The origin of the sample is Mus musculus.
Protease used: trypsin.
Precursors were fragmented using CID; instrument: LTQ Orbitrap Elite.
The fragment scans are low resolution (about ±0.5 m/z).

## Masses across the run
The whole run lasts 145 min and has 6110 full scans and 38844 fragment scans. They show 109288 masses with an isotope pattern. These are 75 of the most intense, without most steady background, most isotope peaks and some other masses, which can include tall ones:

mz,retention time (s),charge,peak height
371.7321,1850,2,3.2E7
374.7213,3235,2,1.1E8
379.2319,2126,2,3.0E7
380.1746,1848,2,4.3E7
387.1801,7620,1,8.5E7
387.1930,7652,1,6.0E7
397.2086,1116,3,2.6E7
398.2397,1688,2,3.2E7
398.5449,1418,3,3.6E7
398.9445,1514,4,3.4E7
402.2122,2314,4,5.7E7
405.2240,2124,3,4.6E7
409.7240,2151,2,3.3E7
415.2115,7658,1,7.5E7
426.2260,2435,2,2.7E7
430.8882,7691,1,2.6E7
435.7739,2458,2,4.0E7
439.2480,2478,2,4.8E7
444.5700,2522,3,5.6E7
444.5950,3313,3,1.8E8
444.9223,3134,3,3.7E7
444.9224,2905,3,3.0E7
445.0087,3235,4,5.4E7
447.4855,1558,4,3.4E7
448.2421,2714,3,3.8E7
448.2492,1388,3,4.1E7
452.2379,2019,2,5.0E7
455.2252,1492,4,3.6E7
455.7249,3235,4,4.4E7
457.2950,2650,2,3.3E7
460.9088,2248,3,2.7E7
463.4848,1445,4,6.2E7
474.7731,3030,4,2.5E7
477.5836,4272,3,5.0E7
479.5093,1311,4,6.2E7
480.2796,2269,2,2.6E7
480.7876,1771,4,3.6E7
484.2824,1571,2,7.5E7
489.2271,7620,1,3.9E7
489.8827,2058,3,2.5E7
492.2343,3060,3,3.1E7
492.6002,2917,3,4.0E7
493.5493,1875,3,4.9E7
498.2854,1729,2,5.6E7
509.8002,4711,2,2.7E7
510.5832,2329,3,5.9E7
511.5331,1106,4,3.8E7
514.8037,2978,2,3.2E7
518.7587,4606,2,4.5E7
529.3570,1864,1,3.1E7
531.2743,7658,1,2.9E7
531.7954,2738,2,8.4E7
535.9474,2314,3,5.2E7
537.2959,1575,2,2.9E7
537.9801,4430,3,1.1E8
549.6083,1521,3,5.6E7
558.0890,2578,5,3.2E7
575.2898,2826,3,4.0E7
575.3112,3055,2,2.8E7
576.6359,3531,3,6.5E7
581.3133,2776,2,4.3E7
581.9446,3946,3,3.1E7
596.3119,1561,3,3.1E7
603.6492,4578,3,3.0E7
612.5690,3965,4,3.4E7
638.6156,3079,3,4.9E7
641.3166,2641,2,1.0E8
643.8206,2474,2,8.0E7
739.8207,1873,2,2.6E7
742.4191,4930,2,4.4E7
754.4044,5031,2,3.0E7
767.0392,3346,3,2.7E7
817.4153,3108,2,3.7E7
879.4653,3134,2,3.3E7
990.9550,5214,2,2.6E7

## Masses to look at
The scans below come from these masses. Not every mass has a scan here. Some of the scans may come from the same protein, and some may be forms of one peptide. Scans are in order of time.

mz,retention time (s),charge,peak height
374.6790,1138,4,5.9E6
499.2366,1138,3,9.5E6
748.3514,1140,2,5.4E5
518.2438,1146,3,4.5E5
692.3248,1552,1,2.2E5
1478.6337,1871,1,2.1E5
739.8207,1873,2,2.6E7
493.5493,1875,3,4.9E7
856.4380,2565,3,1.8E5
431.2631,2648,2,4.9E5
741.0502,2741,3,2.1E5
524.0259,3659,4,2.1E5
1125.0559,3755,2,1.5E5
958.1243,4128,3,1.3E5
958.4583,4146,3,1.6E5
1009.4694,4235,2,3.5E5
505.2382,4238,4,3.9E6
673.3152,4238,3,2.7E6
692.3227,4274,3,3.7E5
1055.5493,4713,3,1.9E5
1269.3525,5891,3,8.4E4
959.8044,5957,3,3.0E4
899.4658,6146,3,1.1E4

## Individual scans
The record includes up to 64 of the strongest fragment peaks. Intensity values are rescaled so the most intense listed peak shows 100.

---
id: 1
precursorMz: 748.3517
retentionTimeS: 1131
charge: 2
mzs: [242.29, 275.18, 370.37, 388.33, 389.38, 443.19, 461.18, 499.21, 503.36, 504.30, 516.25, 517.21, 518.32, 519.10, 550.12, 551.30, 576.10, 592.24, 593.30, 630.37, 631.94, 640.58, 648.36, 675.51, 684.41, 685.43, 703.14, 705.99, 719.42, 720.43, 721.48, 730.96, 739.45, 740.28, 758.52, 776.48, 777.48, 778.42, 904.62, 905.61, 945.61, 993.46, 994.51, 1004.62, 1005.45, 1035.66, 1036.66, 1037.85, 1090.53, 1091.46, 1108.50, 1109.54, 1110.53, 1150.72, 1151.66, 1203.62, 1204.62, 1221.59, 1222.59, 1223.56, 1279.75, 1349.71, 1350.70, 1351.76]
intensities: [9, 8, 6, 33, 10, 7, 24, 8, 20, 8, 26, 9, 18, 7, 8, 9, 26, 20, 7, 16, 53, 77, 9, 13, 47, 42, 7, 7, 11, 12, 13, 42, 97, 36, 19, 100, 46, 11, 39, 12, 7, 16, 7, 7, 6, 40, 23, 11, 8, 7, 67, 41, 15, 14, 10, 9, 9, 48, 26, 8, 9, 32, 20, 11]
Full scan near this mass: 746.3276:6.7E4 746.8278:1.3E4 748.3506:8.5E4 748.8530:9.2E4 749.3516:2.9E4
Fragment ions: 275.18 y2+ +KK, 388.33 y3+ +L, 503.36 y4+ +D, 719.42 y6+ +SE, 776.48 y7+ +G, 904.62 y8+ +K, 1035.66 y9+ +M, 518.32 y9++, 1150.72 y10+ +D, 576.10 y10++, 1279.75 y11+ +E, 640.58 y11++, 461.18 b4+, 592.24 b5+ +M, 720.43 b6+ +K, 993.46 b9+ +GSE, 1108.50 b10+ +D, 1221.59 b11+ +L, 1349.71 b12+ +K, 675.51 b12++, 370.37 y3-H2O+, 758.52 y7-H2O+, 443.19 b4-H2O+, 1090.53 b10-H2O+, 1203.62 b11-H2O+, 739.45 prec-H2O++, 389.38 y3+ 13C, 504.30 y4+ 13C, 593.30 b5+ 13C, 777.48 y7+ 13C, 905.61 y8+ 13C, 994.51 b9+ 13C, 1036.66 y9+ 13C, 1109.54 b10+ 13C, 1151.66 y10+ 13C, 1222.59 b11+ 13C, 1350.70 b12+ 13C
Possible sequences:
1. SEEDMKGSEDLKK (prob. 0.99)
Source protein: Myoglobin (Mb, P04247)

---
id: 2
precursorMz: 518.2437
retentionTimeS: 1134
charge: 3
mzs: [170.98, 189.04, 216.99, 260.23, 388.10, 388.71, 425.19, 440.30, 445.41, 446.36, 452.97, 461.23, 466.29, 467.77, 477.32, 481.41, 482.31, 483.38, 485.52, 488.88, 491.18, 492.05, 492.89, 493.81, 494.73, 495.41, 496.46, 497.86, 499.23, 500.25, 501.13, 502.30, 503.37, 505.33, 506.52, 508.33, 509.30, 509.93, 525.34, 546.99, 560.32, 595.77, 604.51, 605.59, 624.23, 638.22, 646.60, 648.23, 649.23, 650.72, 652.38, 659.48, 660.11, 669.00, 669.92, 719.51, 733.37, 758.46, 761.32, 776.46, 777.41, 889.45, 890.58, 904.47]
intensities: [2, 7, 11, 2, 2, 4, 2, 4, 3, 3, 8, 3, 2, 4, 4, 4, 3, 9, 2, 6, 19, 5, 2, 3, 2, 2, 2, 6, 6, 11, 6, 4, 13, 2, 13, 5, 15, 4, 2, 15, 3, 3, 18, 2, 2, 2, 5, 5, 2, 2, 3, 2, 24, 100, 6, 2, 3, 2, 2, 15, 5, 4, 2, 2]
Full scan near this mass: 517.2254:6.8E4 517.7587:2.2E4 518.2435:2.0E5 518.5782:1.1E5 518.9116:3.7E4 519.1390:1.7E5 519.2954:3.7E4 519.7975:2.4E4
Fragment ions: none made
Possible sequences: unknown

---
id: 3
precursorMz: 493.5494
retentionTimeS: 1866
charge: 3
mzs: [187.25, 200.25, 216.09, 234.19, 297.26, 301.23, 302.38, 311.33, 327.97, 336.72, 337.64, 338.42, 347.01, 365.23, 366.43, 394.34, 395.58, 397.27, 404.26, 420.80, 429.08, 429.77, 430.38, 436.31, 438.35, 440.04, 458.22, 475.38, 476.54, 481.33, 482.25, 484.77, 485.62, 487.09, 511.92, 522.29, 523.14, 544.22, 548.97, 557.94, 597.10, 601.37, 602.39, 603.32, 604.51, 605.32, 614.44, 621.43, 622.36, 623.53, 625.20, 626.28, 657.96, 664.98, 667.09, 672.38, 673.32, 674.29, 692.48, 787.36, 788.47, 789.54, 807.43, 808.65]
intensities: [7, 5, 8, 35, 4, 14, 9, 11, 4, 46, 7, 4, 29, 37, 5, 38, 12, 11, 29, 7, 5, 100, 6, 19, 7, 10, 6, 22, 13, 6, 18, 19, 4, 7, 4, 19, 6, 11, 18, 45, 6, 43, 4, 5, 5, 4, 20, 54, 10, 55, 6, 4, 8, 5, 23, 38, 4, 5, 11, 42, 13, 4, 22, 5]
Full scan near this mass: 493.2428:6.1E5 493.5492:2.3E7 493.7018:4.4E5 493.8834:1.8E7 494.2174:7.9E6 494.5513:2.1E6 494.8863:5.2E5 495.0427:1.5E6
Fragment ions: 234.19 y2+ +SK, 365.23 y3+ +M, 436.31 y4+ +A, 621.43 y6+ +QG, 311.33 y6++, 692.48 y7+ +A, 347.01 y7++, 807.43 y8+ +D, 404.26 y8++, 440.04 y9++ +A, 397.27 b4+, 544.22 b5+ +F, 601.37 b6+ +G, 301.23 b6++, 672.38 b7+ +A, 336.72 b7++, 787.36 b8+ +D, 394.34 b8++, 429.77 b9++ +A, 522.29 b11++ +QG, 557.94 b12++ +A, 623.53 b13++ +M, 667.09 b14++ +S, 475.38 y5-H2O+, 603.32 y6-H2O+, 484.77 b10-H2O++, 548.97 b12-H2O++, 614.44 b13-H2O++, 602.39 b6+ 13C, 622.36 y6+ 13C, 673.32 b7+ 13C, 788.47 b8+ 13C
Possible sequences:
1. HSGDFGADAQGAMSK (prob. 0.99)
Source protein: Myoglobin (Mb, P04247)

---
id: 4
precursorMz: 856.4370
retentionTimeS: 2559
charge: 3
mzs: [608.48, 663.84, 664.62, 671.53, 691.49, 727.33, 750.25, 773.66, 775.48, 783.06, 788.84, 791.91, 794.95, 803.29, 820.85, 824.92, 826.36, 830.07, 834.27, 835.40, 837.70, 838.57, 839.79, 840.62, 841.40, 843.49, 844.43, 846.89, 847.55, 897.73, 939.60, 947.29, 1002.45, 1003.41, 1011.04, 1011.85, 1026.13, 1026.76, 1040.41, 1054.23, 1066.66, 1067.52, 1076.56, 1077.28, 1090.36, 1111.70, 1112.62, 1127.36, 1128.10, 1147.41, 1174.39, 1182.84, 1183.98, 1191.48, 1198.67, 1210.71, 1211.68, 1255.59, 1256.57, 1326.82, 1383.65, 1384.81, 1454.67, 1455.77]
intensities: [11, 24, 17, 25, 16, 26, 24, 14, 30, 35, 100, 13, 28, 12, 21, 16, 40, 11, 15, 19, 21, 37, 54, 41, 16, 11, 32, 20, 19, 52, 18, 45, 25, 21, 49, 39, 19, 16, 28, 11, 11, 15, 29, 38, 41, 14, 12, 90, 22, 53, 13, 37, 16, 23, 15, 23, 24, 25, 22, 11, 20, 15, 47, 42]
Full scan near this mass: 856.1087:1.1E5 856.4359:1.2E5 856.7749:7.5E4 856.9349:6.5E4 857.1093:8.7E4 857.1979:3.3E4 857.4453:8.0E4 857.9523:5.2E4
Fragment ions: 671.53 y11++, 775.48 y13++ +HA, 839.79 y14++ +E, 897.73 y15++ +D, 947.29 y16++ +V, 1011.04 y17++ +Q, 1076.56 y18++ +M, 1127.36 y19++ +T, 1191.48 y20++ +Q(deam), 794.95 y20+++, 1255.59 y21++ +K, 837.70 y21+++, 1026.76 b18++, 1090.36 b19++ +Q, 1147.41 b20++ +L
Possible sequences:
1. GKQ(deam)TMQVDEHARPQTTLEQLQK (prob. 0.30)
2. GKQTMQVDEHARPQTTLEQ(deam)LQK (prob. 0.15)
3. GKQTMQVDEHARPQTTLEQLQK via the M+1 peak (prob. 0.15)
4. GKQTMQ(deam)VDEHARPQTTLEQLQK (prob. 0.10)
Source protein: 3-ketoacyl-CoA thiolase, mitochondrial (Acaa2, Q8BWT1), if the peptide is right

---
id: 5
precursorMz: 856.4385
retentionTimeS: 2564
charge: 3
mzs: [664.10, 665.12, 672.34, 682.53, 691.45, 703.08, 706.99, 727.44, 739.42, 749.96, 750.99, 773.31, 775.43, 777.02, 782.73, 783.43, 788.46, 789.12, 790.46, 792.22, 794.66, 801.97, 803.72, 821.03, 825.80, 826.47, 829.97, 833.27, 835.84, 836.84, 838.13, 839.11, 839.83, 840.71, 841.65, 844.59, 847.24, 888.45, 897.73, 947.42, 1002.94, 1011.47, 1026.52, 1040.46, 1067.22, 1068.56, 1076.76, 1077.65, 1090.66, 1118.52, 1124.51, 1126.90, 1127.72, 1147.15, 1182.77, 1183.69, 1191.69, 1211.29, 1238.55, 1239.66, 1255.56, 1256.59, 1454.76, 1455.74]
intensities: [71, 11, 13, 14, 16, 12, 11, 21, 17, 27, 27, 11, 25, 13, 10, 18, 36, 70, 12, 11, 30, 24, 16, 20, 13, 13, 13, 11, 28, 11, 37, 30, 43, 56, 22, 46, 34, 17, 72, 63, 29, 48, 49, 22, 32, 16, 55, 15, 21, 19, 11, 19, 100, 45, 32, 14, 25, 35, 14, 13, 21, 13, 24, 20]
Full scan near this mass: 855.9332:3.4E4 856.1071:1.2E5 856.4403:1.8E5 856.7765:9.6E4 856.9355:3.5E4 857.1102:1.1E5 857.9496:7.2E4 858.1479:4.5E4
Fragment ions: 672.34 y11++, 840.71 y14++ +EHA, 897.73 y15++ +D, 947.42 y16++ +V, 1011.47 y17++ +Q, 1127.72 y19++ +TM, 1191.69 y20++ +Q, 1255.56 y21++ +K, 773.31 b7+, 888.45 b8+ +D, 691.45 b12++, 1026.52 b18++, 1090.66 b19++ +Q, 1147.15 b20++ +L, 1211.29 b21++ +Q, 682.53 b12-H2O++
Possible sequences:
1. GKQTMQVDEHARPQ(deam)TTLEQLQK (prob. 0.60)
2. GKQTMQVDEHARPQTTLEQ(deam)LQK (prob. 0.10)
3. GKQTMQ(deam)VDEHARPQTTLEQLQK (prob. 0.05)
The fragments leave the site open.
Source protein: 3-ketoacyl-CoA thiolase, mitochondrial (Acaa2, Q8BWT1), if the peptide is right

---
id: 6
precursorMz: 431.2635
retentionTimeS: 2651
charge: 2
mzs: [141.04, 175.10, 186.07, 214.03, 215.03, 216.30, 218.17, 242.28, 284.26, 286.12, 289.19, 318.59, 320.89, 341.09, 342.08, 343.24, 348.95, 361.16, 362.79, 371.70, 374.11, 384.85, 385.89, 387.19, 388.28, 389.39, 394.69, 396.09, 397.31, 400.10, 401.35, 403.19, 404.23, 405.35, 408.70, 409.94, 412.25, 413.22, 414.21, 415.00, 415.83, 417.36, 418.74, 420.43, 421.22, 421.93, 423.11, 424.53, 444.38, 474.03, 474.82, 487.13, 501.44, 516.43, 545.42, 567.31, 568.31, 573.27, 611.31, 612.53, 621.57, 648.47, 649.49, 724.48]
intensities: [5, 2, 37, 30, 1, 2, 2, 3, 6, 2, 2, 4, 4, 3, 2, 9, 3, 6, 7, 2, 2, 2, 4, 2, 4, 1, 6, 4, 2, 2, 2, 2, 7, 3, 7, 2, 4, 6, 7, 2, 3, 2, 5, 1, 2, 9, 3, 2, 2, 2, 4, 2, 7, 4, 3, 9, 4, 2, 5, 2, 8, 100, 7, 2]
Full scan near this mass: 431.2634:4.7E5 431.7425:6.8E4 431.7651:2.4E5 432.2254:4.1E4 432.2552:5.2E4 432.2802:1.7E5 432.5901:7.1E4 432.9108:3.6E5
Fragment ions: 218.17 y2+ +AK, 289.19 y3+ +A, 388.28 y4+ +V, 501.44 y5+ +I, 648.47 y6+ +F, 214.03 b2+ +(cam)-GV, 361.16 b3+ +F, 573.27 b5+ +IV, 343.24 b3-H2O+, 186.07 a2+, 389.39 y4+ 13C, 649.49 y6+ 13C
Possible sequences:
1. (cam)-GVFIVAAK (prob. 0.70)
Source protein: 3-ketoacyl-CoA thiolase, mitochondrial (Acaa2, Q8BWT1), if the peptide is right

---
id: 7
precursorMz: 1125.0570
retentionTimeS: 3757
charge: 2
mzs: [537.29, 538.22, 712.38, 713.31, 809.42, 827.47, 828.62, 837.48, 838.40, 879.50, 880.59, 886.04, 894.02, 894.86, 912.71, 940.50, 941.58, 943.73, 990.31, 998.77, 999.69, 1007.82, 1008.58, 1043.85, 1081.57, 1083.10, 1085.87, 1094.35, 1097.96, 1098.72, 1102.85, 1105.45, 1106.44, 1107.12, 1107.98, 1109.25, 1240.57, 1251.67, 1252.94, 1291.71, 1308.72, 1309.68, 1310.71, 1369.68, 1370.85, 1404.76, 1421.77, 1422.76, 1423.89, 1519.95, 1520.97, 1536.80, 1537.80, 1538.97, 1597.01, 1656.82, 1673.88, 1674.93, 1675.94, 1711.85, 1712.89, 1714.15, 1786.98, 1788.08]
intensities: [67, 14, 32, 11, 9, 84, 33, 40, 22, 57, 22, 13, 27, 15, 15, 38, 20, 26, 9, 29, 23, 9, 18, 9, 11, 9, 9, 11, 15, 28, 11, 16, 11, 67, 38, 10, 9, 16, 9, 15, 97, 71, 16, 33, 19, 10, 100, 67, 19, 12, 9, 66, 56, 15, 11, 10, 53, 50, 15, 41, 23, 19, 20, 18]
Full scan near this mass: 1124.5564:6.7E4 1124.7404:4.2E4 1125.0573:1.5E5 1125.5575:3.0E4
Fragment ions: 537.29 y4+, 879.50 y8+, 1008.58 y9+ +E, 1251.67 y11+ +EN, 1308.72 y12+ +G, 1421.77 y13+ +I, 1536.80 y14+ +D, 1673.88 y15+ +H, 837.48 y15++, 1786.98 y16+ +L, 894.02 y16++, 943.73 y17++ +V, 1007.82 y18++ +Q, 712.38 b6+, 827.47 b7+ +D, 940.50 b8+ +I, 1240.57 b11+ +GEN, 1369.68 b12+ +E, 1711.85 b16+, 1404.76 y13-NH3+, 1656.82 y15-NH3+, 809.42 b7-H2O+, 538.22 y4+ 13C, 713.31 b6+ 13C, 828.62 b7+ 13C, 880.59 y8+ 13C, 941.58 b8+ 13C, 1309.68 y12+ 13C, 1370.85 b12+ 13C, 1422.76 y13+ 13C, 1537.80 y14+ 13C, 1674.93 y15+ 13C, 1712.89 b16+ 13C, 1788.08 y16+ 13C
Possible sequences:
1. FSQVLHDIGENEGGIDKFSR via the M+1 peak (prob. 0.99)
Source protein: 1,4-alpha-glucan-branching enzyme (Gbe1, Q9D6Y9)

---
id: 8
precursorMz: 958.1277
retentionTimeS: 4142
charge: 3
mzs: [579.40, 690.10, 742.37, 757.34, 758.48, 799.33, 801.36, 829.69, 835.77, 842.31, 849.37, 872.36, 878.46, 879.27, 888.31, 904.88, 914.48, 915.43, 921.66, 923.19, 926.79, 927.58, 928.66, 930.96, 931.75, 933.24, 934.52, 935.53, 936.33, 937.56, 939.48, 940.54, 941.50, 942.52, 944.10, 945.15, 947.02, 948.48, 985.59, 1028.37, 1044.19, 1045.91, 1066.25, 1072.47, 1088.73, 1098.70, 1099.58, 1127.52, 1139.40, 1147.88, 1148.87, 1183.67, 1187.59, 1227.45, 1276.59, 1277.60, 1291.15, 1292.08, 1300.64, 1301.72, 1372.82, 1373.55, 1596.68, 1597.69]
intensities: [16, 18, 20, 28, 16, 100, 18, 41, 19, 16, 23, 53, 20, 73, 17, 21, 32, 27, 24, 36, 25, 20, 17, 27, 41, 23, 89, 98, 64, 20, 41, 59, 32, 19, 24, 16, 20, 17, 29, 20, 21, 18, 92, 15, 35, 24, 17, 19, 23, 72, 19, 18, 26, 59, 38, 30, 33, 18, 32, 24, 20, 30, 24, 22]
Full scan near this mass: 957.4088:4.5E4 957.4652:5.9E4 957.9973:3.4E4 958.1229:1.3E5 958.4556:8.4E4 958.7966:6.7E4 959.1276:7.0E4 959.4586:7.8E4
Fragment ions: 757.34 y7+, 872.36 y8+ +D, 985.59 y9+ +L, 1596.68 y14+, 849.37 y15++ +T, 923.19 y16++ +F, 1066.25 y19++ +GTQ, 1147.88 y20++ +Y, 1291.15 y23++ +ESA, 1372.82 y24++ +Y, 742.37 b6+, 799.33 b7+ +G, 1028.37 b9+ +TQ, 1373.55 b12+ +FTP, 888.31 b15++ +C(cam)QL, 1127.52 b19++, 935.53 b16-H2O++, 579.40 b5+ or b10-H2O++, 1276.59 b11+ or b22++, 758.48 y7+ 13C, 1597.69 y14+ 13C
Possible sequences:
1. KYESAYGTQFTPC(cam)QLLLDHANNSSK (prob. 0.99)
Source protein: Trifunctional enzyme subunit alpha, mitochondrial (Hadha, Q8BMS1)

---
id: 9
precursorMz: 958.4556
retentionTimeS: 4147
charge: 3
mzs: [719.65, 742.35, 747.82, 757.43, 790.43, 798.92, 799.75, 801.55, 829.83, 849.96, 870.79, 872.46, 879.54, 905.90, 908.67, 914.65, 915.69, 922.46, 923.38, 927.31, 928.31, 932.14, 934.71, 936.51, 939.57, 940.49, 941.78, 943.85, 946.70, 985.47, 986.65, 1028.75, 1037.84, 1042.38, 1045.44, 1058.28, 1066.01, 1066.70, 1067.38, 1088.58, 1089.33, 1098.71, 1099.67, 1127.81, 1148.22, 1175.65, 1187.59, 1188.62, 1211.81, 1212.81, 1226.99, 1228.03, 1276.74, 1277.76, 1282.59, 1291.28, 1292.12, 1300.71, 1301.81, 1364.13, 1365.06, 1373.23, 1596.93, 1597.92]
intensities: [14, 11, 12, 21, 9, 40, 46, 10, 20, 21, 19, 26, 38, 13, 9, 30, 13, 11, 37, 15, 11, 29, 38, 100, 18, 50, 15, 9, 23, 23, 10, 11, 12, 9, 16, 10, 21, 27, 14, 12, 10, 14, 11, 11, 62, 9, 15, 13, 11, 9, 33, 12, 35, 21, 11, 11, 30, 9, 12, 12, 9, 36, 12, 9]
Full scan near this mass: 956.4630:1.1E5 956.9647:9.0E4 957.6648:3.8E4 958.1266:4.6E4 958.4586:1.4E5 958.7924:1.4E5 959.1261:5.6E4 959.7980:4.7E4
Fragment ions: 757.43 y7+, 872.46 y8+ +D, 985.47 y9+ +L, 1098.71 y10+ +L, 1211.81 y11+ +L, 1596.93 y14+ +PC(cam)Q, 798.92 y14++, 923.38 y16++ +FT, 1066.70 y19++ +GTQ(deam), 1148.22 y20++ +Y, 1226.99 y22++ +SA, 1373.23 y24++ +YE, 742.35 b6+, 1127.81 b19++, 879.54 b15-H2O++, 1364.13 b24++ or y24-H2O++, 986.65 y9+ 13C, 1099.67 y10+ 13C, 1212.81 y11+ 13C, 1597.92 y14+ 13C
Possible sequences:
1. KYESAYGTQ(deam)FTPC(cam)QLLLDHANNSSK (prob. 0.35)
2. KYESAYGTQFTPC(cam)Q(deam)LLLDHANNSSK (prob. 0.10)
3. KYESAYGTQFTPC(cam)QLLLDHANNSSK via the M+1 peak (prob. 0.05)
Source protein: Trifunctional enzyme subunit alpha, mitochondrial (Hadha, Q8BMS1), if the peptide is right

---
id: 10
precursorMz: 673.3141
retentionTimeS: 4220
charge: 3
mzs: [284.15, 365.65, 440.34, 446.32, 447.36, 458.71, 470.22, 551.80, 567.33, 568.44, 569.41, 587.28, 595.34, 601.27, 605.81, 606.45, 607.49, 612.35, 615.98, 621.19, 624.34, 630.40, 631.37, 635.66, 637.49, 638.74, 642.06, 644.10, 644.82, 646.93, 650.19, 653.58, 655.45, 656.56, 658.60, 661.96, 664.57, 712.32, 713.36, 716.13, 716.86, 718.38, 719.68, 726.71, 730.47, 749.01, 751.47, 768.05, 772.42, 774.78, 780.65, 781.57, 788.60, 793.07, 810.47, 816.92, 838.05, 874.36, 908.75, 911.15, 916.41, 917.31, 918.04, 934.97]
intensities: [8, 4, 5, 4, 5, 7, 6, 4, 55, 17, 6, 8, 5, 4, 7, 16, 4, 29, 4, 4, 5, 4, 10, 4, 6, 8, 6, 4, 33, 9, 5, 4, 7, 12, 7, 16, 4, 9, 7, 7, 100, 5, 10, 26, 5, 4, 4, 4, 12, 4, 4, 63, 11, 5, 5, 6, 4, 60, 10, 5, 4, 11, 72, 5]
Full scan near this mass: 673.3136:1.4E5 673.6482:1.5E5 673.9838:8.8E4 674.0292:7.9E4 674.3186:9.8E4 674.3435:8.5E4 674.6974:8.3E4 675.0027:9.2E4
Fragment ions: 470.22 y4+, 567.33 y5+ +P, 284.15 y5++, 730.47 y6+ +Y, 916.41 y7+ +W, 874.36 y13++, 917.31 y14++ +S, 612.35 y14+++, 587.28 b5+, 551.80 b9++, 644.82 b10++ +W, 726.71 b11++ +Y, 810.47 b13++ +PA, 712.32 y6-H2O+, 568.44 y5+ 13C
Possible sequences:
1. SPSWEPFRDWYPAHSR (prob. 0.99)
Source protein: Heat shock protein beta-1 (Hspb1, P14602)

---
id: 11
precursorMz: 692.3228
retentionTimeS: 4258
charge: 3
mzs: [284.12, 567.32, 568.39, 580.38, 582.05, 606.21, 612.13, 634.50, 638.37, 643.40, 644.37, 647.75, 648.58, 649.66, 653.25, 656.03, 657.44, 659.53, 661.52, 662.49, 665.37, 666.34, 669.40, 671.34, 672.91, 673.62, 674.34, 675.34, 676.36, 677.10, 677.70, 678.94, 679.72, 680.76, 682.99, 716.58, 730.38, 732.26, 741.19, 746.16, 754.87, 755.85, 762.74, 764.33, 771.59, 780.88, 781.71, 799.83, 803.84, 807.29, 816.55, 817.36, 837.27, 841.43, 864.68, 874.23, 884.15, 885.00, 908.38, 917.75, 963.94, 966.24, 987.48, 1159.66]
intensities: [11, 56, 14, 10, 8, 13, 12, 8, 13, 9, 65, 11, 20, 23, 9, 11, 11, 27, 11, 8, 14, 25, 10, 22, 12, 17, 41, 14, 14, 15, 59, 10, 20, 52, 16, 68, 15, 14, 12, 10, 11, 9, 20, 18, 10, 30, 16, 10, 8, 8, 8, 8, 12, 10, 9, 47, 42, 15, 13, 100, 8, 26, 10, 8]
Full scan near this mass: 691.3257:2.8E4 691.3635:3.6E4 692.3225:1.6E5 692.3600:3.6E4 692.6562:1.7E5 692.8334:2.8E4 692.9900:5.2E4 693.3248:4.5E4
Relative to scan 10, this peptide measures about 57.03 Da heavier. Recurring here: that scan's y5+, y5++, y6+, y13++, y14++ and y14+++. Shifted by that mass, divided by the ion's charge: scan 10's b5+ to 644.37, b9++ to 580.38, b10++ to 673.62, b11++ to 754.87.
Fragment ions: 567.32 y5+, 284.12 y5++, 730.38 y6+ +Y, 716.58 y11++, 780.88 y12++ +E, 874.23 y13++ +W, 917.75 y14++ +S, 612.13 y14+++, 966.24 y15++ +P, 644.37 b5+, 741.19 b6+ +P, 1159.66 b9+ +FRD, 580.38 b9++, 673.62 b10++ +W, 754.87 b11++ +Y, 803.84 b12++ +P, 634.50 b15+++ +AHS, 568.39 y5+ 13C
Possible sequences:
1. (cam)-SPSWEPFRDWYPAHSR (prob. 0.80)
Source protein: Heat shock protein beta-1 (Hspb1, P14602), if the peptide is right

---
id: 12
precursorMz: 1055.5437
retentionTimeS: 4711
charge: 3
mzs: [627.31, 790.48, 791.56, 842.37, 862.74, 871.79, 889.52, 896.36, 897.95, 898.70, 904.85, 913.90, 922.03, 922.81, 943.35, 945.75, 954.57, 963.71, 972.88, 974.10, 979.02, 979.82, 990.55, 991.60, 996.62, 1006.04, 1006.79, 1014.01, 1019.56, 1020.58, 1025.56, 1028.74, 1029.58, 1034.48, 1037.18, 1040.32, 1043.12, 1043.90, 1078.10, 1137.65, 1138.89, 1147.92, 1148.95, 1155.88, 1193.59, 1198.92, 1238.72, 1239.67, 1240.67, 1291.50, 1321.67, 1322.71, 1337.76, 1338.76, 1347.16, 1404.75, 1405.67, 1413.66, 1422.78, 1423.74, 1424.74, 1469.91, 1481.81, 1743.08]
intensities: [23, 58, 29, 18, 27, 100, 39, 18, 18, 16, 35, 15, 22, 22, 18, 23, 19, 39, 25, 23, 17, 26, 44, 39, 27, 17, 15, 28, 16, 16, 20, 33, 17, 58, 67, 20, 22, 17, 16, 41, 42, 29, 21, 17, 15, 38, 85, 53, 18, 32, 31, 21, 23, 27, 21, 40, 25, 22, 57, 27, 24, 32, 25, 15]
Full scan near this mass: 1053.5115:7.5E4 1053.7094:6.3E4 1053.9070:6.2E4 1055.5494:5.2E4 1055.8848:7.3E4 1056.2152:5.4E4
Fragment ions: 627.31 y6+, 790.48 y7+ +Y, 889.52 y8+ +V, 990.55 y9+ +T, 1137.65 y10+ +F, 1238.72 y11+ +T, 1337.76 y12+ +V, 1481.81 y14+ +GS, 871.79 y16++ +PY, 922.03 y17++ +T, 1198.92 y22++, 1291.50 y24++ +GQ(deam), 1413.66 y26++ +DQ, 1469.91 y27++ +L, 1193.59 b11+, 1138.89 b21++, 791.56 y7+ 13C, 1239.67 y11+ 13C
Possible sequences:
1. ILLDQGQ(deam)THSVETPYGSVTFTVYGTPKPK (prob. 0.50)
2. ILLDQ(deam)GQTHSVETPYGSVTFTVYGTPKPK (prob. 0.30)
3. ILLDQGQTHSVETPYGSVTFTVYGTPKPK via the M+1 peak (prob. 0.05)
Source protein: Protein NDRG2 (Ndrg2, Q9QYG0)

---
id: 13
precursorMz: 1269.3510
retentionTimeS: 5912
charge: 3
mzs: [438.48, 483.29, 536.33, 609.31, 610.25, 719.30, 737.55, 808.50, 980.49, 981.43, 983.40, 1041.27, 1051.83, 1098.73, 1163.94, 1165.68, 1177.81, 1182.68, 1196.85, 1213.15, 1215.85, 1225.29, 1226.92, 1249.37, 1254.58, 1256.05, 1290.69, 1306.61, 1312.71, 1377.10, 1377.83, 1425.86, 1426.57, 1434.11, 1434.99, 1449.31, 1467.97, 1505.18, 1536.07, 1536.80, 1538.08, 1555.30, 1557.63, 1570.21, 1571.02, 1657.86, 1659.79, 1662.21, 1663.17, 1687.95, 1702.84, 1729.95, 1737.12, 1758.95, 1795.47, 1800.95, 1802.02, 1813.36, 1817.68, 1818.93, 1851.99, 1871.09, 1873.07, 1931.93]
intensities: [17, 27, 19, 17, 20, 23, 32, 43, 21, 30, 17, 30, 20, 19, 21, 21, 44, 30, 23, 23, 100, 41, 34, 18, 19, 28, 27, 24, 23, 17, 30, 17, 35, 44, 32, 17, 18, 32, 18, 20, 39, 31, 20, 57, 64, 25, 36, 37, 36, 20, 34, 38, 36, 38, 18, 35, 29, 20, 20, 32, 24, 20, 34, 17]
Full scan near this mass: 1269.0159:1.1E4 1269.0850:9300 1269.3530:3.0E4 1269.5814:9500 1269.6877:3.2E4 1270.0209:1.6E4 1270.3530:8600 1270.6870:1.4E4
Fragment ions: 483.29 y5+, 980.49 y10+, 1215.85 y25++, 1659.79 b18+, 1758.95 b19+ +V, 1449.31 b31++, 1570.21 b33++ +Q(deam)L, 1662.21 b35++ +PS, 1177.81 b25-H2O++
Possible sequences:
1. LPPGVDPAAVTSALSPEGVLSIQATPASAQAQ(deam)LPSPPAAK (prob. 0.45)
2. LPPGVDPAAVTSALSPEGVLSIQATPASAQAQLPSPPAAK via the M+1 peak (prob. 0.05)
The 1 Da shift has two readings: isotope or deamidation.
Source protein: Heat shock protein beta-6 (Hspb6, Q5EBG6), if the peptide is right

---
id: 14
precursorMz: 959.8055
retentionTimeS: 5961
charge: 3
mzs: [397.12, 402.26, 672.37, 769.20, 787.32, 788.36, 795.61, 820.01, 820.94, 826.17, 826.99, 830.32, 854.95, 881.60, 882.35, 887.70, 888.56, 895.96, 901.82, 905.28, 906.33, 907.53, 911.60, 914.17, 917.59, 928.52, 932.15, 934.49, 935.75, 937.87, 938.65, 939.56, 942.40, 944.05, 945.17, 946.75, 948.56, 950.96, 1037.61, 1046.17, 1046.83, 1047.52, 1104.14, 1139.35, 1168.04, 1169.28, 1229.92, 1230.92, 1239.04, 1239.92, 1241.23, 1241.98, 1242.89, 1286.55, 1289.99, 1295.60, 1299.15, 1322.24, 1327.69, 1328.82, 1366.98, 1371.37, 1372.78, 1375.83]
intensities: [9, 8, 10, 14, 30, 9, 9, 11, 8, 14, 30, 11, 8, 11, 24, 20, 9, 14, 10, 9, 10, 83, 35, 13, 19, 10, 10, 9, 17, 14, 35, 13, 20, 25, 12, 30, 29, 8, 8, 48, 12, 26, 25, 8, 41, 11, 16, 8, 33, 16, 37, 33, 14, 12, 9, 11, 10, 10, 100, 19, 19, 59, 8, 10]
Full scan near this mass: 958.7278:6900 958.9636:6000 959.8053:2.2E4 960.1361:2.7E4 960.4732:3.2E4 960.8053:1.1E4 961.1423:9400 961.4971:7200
Fragment ions: none made
Possible sequences: no peptide assigned

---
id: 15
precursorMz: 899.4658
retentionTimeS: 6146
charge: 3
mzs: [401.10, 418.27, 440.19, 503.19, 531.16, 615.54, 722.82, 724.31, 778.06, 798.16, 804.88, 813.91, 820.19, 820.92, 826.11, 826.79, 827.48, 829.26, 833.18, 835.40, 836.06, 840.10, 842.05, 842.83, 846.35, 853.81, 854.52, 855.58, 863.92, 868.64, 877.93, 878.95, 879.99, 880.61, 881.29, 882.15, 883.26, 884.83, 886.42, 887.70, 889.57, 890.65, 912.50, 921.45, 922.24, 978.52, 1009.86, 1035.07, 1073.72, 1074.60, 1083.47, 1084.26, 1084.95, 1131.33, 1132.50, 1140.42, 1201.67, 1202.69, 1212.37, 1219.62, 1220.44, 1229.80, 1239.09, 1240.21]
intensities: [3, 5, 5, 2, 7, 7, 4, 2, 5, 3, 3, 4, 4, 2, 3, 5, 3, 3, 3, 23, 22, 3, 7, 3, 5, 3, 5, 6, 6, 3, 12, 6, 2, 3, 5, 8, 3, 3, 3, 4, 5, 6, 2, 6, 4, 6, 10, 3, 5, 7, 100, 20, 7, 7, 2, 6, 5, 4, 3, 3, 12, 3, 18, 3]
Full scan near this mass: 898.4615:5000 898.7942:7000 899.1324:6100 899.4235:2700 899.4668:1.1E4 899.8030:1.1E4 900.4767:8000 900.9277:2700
Fragment ions: 978.52 y17++, 1035.07 y18++ +L, 1083.47 y19++ +P, 1220.44 y21++ +C(cam)L, 531.16 b4+, 854.52 b7+ +PLL
Possible sequences:
1. C(cam)PC(cam)LPLLSPSLLDVPC(cam)RLN(deam)EITK (prob. 0.50)
Source protein: Glycogen debranching enzyme (Agl, F8VPN4), if the peptide is right

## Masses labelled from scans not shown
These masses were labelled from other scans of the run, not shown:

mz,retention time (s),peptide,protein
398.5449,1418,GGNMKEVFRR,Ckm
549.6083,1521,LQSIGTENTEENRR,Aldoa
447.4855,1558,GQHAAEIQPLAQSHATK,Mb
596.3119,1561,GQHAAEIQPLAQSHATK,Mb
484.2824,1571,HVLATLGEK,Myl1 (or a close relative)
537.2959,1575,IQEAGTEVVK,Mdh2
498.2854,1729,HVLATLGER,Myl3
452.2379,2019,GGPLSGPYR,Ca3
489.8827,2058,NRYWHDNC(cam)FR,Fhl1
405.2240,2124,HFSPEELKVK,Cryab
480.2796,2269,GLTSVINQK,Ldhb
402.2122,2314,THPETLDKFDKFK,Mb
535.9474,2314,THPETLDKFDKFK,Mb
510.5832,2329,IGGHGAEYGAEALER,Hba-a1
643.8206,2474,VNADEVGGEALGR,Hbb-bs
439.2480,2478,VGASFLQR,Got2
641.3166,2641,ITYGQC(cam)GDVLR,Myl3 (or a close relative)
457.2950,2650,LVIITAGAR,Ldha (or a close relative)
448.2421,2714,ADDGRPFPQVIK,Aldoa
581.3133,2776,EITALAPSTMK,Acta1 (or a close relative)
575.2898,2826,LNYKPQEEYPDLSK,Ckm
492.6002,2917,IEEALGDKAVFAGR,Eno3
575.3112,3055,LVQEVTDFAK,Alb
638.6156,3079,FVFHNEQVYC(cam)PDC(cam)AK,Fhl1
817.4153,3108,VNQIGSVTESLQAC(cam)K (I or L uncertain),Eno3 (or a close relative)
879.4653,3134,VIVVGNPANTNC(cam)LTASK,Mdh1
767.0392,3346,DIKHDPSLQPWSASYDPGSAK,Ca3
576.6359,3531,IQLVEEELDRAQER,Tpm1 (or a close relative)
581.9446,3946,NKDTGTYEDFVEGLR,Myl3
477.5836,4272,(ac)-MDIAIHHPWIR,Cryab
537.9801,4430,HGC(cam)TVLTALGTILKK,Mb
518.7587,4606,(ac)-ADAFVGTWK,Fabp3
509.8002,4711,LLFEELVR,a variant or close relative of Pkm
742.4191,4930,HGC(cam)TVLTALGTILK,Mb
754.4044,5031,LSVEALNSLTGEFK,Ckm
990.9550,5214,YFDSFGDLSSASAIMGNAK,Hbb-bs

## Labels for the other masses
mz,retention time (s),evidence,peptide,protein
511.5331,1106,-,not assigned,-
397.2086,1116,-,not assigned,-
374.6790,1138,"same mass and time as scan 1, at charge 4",SEEDMKGSEDLKK,Mb
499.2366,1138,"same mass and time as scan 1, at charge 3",SEEDMKGSEDLKK,Mb
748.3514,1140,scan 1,SEEDMKGSEDLKK,Mb
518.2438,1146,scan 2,not assigned,-
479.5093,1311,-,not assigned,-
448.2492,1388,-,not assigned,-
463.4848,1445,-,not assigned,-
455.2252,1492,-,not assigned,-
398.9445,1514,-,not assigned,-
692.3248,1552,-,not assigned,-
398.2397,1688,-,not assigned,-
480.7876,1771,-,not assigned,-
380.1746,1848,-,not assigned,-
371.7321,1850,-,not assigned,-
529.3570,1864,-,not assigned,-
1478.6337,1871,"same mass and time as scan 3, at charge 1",HSGDFGADAQGAMSK,Mb
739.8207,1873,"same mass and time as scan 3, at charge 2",HSGDFGADAQGAMSK,Mb
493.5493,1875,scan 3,HSGDFGADAQGAMSK,Mb
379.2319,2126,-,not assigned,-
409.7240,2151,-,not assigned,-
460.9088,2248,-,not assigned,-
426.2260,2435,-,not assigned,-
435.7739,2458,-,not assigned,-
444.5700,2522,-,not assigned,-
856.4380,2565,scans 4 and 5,GKQTMQVDEHARPQ(deam)TTLEQLQK (uncertain),"Acaa2, if the peptide is right"
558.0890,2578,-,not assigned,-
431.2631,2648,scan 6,(cam)-GVFIVAAK (uncertain),"Acaa2, if the peptide is right"
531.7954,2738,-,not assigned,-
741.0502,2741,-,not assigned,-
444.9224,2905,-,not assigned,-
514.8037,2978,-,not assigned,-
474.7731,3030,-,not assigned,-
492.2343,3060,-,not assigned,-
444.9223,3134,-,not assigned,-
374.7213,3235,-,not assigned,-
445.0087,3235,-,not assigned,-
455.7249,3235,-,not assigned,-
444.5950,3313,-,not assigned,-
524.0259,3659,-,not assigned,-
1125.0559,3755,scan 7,FSQVLHDIGENEGGIDKFSR via the M+1 peak,Gbe1
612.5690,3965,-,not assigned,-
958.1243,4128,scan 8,KYESAYGTQFTPC(cam)QLLLDHANNSSK,Hadha
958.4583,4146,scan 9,KYESAYGTQ(deam)FTPC(cam)QLLLDHANNSSK (only a guess),"Hadha, if the peptide is right"
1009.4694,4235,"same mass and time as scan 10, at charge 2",SPSWEPFRDWYPAHSR,Hspb1
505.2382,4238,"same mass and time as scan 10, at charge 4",SPSWEPFRDWYPAHSR,Hspb1
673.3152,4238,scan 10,SPSWEPFRDWYPAHSR,Hspb1
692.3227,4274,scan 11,(cam)-SPSWEPFRDWYPAHSR (uncertain),"Hspb1, if the peptide is right"
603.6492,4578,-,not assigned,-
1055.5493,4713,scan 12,ILLDQGQ(deam)THSVETPYGSVTFTVYGTPKPK (modification uncertain),Ndrg2
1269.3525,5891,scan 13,LPPGVDPAAVTSALSPEGVLSIQATPASAQAQ(deam)LPSPPAAK (only a guess),"Hspb6, if the peptide is right"
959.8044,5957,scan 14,not assigned,-
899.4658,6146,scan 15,C(cam)PC(cam)LPLLSPSLLDVPC(cam)RLN(deam)EITK (only a guess),"Agl, if the peptide is right"
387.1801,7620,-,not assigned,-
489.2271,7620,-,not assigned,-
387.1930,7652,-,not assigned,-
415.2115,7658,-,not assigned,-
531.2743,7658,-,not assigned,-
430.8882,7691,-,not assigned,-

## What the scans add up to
- Scans 1 and 3: 2 peptides of Myoglobin (Mb, P04247). These scans cover residues 52-64 and 120-134 of its 154 residues.